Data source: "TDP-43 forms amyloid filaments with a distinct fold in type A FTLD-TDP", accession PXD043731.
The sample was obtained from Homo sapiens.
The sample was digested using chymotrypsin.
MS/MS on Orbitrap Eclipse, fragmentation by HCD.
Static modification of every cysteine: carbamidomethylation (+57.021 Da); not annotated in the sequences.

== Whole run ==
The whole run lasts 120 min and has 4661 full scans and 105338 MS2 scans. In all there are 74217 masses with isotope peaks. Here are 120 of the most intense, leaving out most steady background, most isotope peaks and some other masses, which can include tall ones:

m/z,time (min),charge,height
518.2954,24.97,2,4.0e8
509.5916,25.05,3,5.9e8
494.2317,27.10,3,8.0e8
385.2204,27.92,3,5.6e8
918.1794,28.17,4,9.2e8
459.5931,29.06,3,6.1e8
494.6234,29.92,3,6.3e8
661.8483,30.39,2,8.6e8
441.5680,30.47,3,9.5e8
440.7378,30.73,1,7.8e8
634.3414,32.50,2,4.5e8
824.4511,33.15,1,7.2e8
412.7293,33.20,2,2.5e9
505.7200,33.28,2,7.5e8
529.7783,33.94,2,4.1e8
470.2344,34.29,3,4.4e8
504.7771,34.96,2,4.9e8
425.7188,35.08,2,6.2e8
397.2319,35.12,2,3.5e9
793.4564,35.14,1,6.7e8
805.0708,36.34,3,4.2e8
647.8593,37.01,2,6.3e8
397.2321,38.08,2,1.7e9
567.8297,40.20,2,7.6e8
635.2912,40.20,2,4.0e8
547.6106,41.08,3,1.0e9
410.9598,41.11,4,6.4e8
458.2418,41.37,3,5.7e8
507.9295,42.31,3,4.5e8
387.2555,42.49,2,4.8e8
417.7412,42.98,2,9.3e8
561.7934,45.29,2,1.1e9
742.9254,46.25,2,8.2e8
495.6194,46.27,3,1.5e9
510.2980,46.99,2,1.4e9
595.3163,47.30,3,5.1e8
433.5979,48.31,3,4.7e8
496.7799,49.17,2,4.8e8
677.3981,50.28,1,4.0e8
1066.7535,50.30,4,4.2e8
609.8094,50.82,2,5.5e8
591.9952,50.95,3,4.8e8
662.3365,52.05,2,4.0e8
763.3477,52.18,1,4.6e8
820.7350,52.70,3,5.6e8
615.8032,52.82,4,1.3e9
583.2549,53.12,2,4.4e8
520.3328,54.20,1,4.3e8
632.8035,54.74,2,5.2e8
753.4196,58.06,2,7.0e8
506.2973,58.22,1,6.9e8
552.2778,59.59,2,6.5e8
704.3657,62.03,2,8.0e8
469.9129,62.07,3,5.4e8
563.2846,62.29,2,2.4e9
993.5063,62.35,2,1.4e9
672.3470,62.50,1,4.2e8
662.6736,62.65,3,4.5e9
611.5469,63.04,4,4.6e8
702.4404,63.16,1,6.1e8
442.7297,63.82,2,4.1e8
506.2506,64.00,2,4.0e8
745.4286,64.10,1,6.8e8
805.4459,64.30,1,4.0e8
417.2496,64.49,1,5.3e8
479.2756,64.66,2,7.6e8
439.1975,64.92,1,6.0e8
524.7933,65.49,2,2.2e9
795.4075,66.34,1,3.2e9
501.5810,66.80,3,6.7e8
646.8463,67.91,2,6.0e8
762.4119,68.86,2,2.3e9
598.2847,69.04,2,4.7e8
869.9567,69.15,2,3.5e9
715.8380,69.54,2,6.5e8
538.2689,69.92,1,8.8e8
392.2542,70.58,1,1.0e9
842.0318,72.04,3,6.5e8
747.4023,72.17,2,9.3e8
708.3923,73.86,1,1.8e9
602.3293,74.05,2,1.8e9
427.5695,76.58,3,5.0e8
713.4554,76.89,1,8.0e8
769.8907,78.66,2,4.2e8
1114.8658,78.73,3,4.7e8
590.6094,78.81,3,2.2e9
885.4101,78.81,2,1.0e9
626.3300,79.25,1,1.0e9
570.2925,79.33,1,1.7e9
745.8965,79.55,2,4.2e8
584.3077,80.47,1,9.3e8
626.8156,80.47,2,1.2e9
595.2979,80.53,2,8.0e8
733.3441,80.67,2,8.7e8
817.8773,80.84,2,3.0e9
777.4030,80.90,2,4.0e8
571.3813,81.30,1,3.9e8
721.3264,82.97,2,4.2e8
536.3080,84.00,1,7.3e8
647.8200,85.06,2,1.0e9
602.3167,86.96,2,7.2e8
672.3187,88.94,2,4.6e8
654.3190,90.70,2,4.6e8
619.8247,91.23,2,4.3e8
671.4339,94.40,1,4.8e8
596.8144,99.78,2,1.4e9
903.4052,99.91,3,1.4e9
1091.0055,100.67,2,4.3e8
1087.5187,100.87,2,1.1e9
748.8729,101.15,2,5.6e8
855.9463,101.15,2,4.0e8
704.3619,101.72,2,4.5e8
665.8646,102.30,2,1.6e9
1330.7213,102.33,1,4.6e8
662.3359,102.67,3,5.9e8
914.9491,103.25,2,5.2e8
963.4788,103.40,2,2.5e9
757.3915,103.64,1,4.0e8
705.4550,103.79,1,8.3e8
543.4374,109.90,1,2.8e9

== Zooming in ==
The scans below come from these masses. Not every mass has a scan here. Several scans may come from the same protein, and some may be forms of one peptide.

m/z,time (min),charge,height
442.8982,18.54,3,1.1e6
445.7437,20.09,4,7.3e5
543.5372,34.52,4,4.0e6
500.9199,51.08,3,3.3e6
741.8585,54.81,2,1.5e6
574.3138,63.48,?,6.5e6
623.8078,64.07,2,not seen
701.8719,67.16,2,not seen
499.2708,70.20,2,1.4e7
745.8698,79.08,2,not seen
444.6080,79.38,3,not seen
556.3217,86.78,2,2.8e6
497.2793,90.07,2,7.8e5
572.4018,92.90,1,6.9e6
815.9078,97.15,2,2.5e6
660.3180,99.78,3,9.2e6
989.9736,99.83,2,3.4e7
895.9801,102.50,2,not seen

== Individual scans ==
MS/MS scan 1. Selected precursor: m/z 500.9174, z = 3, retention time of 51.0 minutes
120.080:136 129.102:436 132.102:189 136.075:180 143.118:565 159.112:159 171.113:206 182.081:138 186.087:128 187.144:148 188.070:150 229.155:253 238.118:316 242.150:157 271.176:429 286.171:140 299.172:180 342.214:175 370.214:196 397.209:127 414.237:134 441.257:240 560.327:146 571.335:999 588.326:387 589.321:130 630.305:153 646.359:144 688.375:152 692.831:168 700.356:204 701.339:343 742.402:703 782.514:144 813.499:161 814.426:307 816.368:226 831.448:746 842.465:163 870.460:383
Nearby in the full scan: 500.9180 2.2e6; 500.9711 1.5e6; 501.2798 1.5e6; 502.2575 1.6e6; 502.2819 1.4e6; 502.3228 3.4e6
Likeliest peptide: VNRMEEGNPRLW
Probability correct: 99%
Competing matches: nothing close
Fragment assignments:
y4 571.34
y4^2+ 286.17
y6 742.40
y11^2+ 701.34
b5 630.31
b7 816.37
y11-NH3^2+ 692.83

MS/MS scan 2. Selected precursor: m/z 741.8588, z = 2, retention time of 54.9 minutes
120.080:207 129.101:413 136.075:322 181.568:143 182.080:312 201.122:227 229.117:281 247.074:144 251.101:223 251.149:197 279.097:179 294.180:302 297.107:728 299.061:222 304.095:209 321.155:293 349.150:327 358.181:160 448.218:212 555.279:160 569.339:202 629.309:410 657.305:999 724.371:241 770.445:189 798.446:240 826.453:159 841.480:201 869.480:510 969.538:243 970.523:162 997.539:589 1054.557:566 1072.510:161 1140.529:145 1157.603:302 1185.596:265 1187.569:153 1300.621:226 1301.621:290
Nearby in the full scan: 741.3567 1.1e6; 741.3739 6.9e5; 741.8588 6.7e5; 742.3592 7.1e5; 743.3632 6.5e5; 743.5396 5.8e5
Likeliest peptide: IDIARQTAQGMDY selected as M+1
Probability correct: 99%
Competing matches: nothing close
Fragment assignments:
y1 182.08
y2 297.11
b2 229.12
b5 569.34
b7 798.45
b8 869.48
b9 997.54
b10 1054.56
b11 1185.60
b12 1300.62
y2-H2O 279.10
a2 201.12
a7 770.45
a8 841.48
a9 969.54
a11 1157.60
int(MD) 247.07
int(GMD) 304.10
Imm-Y 136.08
b12 M+1 1301.62

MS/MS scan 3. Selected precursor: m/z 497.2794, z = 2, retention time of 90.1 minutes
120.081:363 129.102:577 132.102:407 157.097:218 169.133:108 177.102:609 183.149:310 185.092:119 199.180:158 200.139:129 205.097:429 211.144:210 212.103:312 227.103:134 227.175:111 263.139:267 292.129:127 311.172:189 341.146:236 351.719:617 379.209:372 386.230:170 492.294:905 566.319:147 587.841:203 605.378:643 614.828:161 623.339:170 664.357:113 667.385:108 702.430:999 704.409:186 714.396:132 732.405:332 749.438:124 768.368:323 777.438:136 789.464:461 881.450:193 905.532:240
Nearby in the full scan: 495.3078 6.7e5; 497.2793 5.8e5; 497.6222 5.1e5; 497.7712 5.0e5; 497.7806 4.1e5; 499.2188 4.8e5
Likeliest peptide: GFSPIIGRF
Probability correct: 99%
Competing matches: nothing close
Fragment assignments:
y3 379.21
y4 492.29
y5 605.38
y6 702.43
y6^2+ 351.72
y7 789.46
b2 205.10
b3 292.13
y7-H2O^2+ 386.23
a2 177.10
int(SP-CO) 157.10
int(PI-CO) 183.15
int(SP) 185.09
int(II-CO) 199.18
int(PI) 211.14
int(II) 227.18
Imm-F 120.08

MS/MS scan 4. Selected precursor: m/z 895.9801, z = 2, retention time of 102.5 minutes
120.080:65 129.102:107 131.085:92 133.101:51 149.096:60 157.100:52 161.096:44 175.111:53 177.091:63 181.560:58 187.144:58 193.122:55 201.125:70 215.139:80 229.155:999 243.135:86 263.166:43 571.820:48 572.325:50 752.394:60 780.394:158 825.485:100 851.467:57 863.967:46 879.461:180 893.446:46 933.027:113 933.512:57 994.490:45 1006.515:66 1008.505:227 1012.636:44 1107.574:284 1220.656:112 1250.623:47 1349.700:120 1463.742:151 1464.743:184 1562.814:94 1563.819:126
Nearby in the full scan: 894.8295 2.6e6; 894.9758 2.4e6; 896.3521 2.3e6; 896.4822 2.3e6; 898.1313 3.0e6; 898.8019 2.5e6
Likeliest peptide: LTGEELHVEVLENVPL
Probability correct: 99%
Competing matches: nothing close
Fragment assignments:
y2 229.16
b2 215.14
b7 780.39
b8 879.46
b9 1008.51
b10 1107.57
b11 1220.66
b12 1349.70
b13 1463.74
b14 1562.81
a2 187.14
a7 752.39
a8 851.47
int(EL) 243.14
b13 M+1 1464.74
b14 M+1 1563.82

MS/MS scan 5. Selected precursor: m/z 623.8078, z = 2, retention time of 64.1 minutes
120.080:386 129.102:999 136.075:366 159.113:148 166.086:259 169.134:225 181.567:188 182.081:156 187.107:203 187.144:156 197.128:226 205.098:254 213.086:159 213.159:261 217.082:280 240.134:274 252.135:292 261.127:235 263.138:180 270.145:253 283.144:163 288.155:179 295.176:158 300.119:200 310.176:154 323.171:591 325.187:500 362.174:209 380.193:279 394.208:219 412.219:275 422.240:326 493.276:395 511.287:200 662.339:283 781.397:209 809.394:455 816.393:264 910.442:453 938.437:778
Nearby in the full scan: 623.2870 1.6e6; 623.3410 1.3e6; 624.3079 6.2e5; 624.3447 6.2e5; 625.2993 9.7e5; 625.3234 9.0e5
Likeliest peptide: TDTLGSIQQHF
Probability correct: 90%
Competing matches: nothing close
Fragment assignments:
y1 166.09
y6^2+ 380.19
y7 816.39
b2 217.08
b3-H2O 300.12
Imm-F 120.08

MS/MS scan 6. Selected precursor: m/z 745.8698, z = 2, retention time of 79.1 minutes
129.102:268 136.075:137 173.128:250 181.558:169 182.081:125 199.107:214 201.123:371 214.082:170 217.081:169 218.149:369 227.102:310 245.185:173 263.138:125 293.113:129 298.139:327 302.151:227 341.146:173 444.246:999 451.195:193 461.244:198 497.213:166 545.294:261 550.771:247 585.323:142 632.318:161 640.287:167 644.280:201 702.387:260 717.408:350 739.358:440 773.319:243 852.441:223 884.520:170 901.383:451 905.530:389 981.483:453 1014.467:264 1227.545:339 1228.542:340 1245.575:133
Likeliest peptide: SGSHQFEQLSGSIL selected as M+1
Probability correct: 90%
Competing matches: nothing close
Fragment assignments:
y2 245.19
y7 717.41
b5 497.21
b6 644.28
b7 773.32
b8 901.38
b8^2+ 451.20
b9 1014.47
b3-H2O 214.08
b12-H2O 1227.55
b12-H2O M+1 1228.54

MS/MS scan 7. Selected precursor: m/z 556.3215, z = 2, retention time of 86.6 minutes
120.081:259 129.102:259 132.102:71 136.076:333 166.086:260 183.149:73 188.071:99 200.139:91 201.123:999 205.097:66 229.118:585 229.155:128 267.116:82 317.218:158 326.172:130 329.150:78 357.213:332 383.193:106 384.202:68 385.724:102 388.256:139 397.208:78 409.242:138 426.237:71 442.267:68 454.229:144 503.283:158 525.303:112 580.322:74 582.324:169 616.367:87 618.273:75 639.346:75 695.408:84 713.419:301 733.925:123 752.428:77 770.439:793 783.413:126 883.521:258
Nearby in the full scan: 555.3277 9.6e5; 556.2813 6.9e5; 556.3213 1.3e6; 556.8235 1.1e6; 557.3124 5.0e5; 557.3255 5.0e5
Likeliest peptide: DIIGPLDAKGL
Probability correct: 99%
Competing matches: nothing close
Fragment assignments:
y1 132.10
y3 317.22
y4 388.26
y5 503.28
y6 616.37
y7 713.42
y7^2+ 357.21
y8 770.44
y8^2+ 385.72
y9 883.52
y9^2+ 442.27
b2 229.12
y7-H2O 695.41
y8-H2O 752.43
a2 201.12
int(AK) 200.14
int(PLD) 326.17
int(GPLD) 383.19
int(PLDA) 397.21
int(PLDAK) 525.30
int(PLDAKG) 582.32

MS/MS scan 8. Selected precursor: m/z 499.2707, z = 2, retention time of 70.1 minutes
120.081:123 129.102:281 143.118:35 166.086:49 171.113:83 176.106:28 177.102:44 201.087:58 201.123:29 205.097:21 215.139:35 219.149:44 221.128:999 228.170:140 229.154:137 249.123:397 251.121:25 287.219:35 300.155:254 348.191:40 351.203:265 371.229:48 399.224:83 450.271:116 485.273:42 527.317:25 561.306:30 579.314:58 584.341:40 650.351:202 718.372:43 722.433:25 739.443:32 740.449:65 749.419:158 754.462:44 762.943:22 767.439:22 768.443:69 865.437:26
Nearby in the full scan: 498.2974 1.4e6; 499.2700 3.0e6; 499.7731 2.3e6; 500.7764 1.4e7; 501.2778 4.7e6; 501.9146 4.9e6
Likeliest peptide: TFVAEVKGF
Probability correct: 99%
Competing matches: nothing close
Fragment assignments:
y1 166.09
y3 351.20
y4 450.27
y5 579.31
y6 650.35
y7 749.42
b2 249.12
b3 348.19
y2-H2O 205.10
y5-H2O 561.31
a2 221.13
int(VA-CO) 143.12
int(VA) 171.11
int(AE) 201.09
int(VK) 228.17
int(VAE) 300.16
int(VAEV) 399.22
Imm-F 120.08

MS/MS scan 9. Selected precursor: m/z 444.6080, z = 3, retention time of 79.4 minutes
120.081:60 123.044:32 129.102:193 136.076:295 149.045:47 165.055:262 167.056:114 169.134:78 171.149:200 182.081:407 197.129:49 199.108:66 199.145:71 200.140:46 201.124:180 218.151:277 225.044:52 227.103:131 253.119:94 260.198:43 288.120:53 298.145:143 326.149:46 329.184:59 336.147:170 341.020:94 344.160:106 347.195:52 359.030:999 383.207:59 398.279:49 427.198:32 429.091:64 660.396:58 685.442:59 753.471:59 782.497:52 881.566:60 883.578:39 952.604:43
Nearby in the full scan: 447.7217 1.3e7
Likeliest peptide: VVKAPKLFPVAY
Probability correct: 90%
Competing matches: nothing close
Fragment assignments:
y1 182.08
y2 253.12
b2 199.15
b4 398.28
b8 883.58
a2 171.15
Imm-F 120.08
Imm-Y 136.08

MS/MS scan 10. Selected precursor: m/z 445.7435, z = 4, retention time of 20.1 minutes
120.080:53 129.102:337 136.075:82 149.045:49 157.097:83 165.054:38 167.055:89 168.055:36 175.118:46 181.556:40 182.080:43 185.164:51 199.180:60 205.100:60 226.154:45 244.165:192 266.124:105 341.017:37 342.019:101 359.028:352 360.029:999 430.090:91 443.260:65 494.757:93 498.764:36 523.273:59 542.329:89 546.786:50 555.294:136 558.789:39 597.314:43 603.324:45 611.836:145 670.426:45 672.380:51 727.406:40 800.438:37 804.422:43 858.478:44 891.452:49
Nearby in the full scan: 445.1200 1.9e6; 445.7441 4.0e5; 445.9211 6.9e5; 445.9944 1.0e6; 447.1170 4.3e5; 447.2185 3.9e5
Likeliest peptide: HQIGSGKCEIKVAQPK
Probability correct: 90%
Competing matches: nothing close
Fragment assignments:
y2 244.17
y4 443.26
y5 542.33
y6 670.43
b2 266.12
y1-H2O 129.10
y2-H2O 226.15

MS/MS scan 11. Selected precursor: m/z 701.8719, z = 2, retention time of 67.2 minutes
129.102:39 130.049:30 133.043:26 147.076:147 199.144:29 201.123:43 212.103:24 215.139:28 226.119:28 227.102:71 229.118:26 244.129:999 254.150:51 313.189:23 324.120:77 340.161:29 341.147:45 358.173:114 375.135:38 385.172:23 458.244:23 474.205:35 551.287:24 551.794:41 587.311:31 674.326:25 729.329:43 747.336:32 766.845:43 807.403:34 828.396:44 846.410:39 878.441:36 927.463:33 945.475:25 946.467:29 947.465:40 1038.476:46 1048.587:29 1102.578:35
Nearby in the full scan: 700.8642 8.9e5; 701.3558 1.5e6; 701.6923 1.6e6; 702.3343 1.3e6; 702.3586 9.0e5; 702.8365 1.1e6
Likeliest peptide: no confident match

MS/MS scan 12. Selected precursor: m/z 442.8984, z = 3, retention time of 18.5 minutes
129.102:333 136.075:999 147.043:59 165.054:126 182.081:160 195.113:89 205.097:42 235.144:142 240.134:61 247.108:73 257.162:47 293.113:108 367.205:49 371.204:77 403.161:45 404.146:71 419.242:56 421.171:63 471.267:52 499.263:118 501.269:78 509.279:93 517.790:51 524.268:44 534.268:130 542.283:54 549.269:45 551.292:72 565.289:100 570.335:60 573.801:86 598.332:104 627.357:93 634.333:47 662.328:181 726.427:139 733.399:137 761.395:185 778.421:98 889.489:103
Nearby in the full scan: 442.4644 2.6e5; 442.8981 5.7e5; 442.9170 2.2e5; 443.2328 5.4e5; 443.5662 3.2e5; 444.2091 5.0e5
Likeliest peptide: YVRDQVKQQY
Probability correct: 99%
Competing matches: nothing close
Fragment assignments:
y1 182.08
b3 419.24
b4 534.27
b5 662.33
b6 761.40
b7 889.49
b8^2+ 509.28
y2-NH3 293.11
y3-NH3 421.17
y4-NH3 549.27
y8-NH3^2+ 524.27
y9-NH3^2+ 573.80
a2 235.14
a5 634.33
a6 733.40
int(KQ) 257.16
int(VRD) 371.20
int(VRDQ) 499.26
Imm-Y 136.08

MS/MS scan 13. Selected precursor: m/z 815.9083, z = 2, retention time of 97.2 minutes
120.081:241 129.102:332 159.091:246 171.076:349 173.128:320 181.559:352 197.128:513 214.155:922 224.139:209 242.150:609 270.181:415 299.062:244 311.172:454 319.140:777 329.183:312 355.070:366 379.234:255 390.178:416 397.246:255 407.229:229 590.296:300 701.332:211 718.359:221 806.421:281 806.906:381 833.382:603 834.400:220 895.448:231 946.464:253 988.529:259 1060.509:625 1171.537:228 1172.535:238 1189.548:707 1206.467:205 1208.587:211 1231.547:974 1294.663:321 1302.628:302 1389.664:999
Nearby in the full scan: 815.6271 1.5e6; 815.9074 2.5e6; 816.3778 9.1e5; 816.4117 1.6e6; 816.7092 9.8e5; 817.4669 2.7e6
Likeliest peptide: QLSIENLDQSLAHY
Probability correct: 99%
Competing matches: nothing close
Fragment assignments:
y2 319.14
y3 390.18
y5 590.30
y6 718.36
y7 833.38
y8 946.46
y9 1060.51
y10 1189.55
y11 1302.63
y12 1389.66
b2 242.15
b3 329.18
y6-NH3 701.33
y10-H2O 1171.54
y10-NH3 1172.54
b2-H2O 224.14
b3-H2O 311.17
b8-H2O 895.45
b12-H2O 1294.66
a2 214.16
precursor-H2O^2+ 806.91

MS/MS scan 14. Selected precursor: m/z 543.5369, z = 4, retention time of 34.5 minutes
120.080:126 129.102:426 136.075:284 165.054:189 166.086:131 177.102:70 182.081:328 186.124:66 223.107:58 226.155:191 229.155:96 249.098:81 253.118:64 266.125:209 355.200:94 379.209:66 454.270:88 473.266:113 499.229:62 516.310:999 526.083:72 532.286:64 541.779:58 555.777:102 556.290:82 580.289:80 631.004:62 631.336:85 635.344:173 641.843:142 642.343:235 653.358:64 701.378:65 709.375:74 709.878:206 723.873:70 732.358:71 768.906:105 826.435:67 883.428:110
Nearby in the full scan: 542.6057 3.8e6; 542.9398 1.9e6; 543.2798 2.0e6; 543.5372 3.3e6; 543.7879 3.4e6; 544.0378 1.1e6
Likeliest peptide: HQIGSGKCEIKVAQPKEVY
Probability correct: 90%
Competing matches: nothing close
Fragment assignments:
y1 182.08
y5 635.34
b2 266.13
b3 379.21
b6 580.29
b9^2+ 499.23
b10^2+ 555.78
b14^2+ 768.91
b17^3+ 631.00
y12-NH3^2+ 723.87
b2-NH3 249.10
int(PKE) 355.20
int(PKEV) 454.27
Imm-Y 136.08
b17^3+ M+1 631.34

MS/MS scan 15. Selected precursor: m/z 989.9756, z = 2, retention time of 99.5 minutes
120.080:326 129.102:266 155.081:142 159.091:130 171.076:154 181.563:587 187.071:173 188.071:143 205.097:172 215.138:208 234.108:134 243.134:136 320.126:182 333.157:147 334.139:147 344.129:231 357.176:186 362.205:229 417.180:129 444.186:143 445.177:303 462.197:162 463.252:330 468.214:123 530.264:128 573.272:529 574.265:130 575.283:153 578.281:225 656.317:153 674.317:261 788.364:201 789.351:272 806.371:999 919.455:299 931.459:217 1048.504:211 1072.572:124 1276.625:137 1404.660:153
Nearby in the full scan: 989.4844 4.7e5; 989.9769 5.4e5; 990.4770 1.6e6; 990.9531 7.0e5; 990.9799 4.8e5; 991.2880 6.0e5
Likeliest peptide: GAFGEIENIELPMDTKTN
Probability correct: 99%
Competing matches: nothing close
Fragment assignments:
y2 234.11
y3 362.21
y4 463.25
y5 578.28
y7 806.37
y8 919.46
y9 1048.50
y12 1404.66
b4 333.16
b5 462.20
b6 575.28
b9 931.46
y7-H2O 788.36
y7-NH3 789.35
b5-H2O 444.19
int(GE) 187.07
int(FG) 205.10
int(EI-CO) 215.14
int(EI) 243.13
int(FGE) 334.14
int(PMD) 344.13
int(IEN) 357.18
int(PMDT) 445.18
int(PMDTK) 573.27
int(PMDTKT) 674.32
Imm-F 120.08

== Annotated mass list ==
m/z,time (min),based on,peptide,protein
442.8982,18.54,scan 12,YVRDQVKQQY,SEC14L2
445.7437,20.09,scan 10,HQIGSGKCEIKVAQPK,HNRNPDL
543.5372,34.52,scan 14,HQIGSGKCEIKVAQPKEVY,HNRNPDL
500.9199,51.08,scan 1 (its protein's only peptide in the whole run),VNRMEEGNPRLW,SERINC3 (rests on one peptide)
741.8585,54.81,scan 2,IDIARQTAQGMDY selected as M+1,BRAF (or a close relative)
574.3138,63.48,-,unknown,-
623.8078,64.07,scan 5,TDTLGSIQQHF,VAV1
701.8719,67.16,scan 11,unknown,-
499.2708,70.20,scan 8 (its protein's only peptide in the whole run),TFVAEVKGF,GRINA (rests on one peptide)
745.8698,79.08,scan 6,SGSHQFEQLSGSIL selected as M+1,BRAF
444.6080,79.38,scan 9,VVKAPKLFPVAY,SEC14L2
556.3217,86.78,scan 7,DIIGPLDAKGL,SEC14L2
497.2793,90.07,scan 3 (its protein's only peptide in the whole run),GFSPIIGRF,NETO1 (rests on one peptide)
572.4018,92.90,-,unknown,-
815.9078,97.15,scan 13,QLSIENLDQSLAHY,VAV1
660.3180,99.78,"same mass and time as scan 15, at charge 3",GAFGEIENIELPMDTKTN,HNRNPDL
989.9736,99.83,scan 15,GAFGEIENIELPMDTKTN,HNRNPDL
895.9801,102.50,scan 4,LTGEELHVEVLENVPL,BRAF

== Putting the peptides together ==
- Scans 2, 4 and 6: 3 peptides of Serine/threonine-protein kinase B-raf (BRAF, P15056). These scans cover residues 217-232, 554-566 and 605-618 of its 766 residues. 1 of the peptides could also come from a close relative.
- Scans 5 and 13: 2 peptides of Proto-oncogene vav (VAV1, P15498). These scans cover residues 210-220 and 387-400 of its 845 residues.
- Scans 7, 9 and 12: 3 peptides of SEC14-like protein 2 (SEC14L2, O76054). These scans cover residues 101-111, 191-202 and 269-278 of its 403 residues.
- Scans 10, 14 and 15: 3 peptides of Heterogeneous nuclear ribonucleoprotein D-like (HNRNPDL, O14979). These scans cover residues 254-271 and 296-314 of its 420 residues.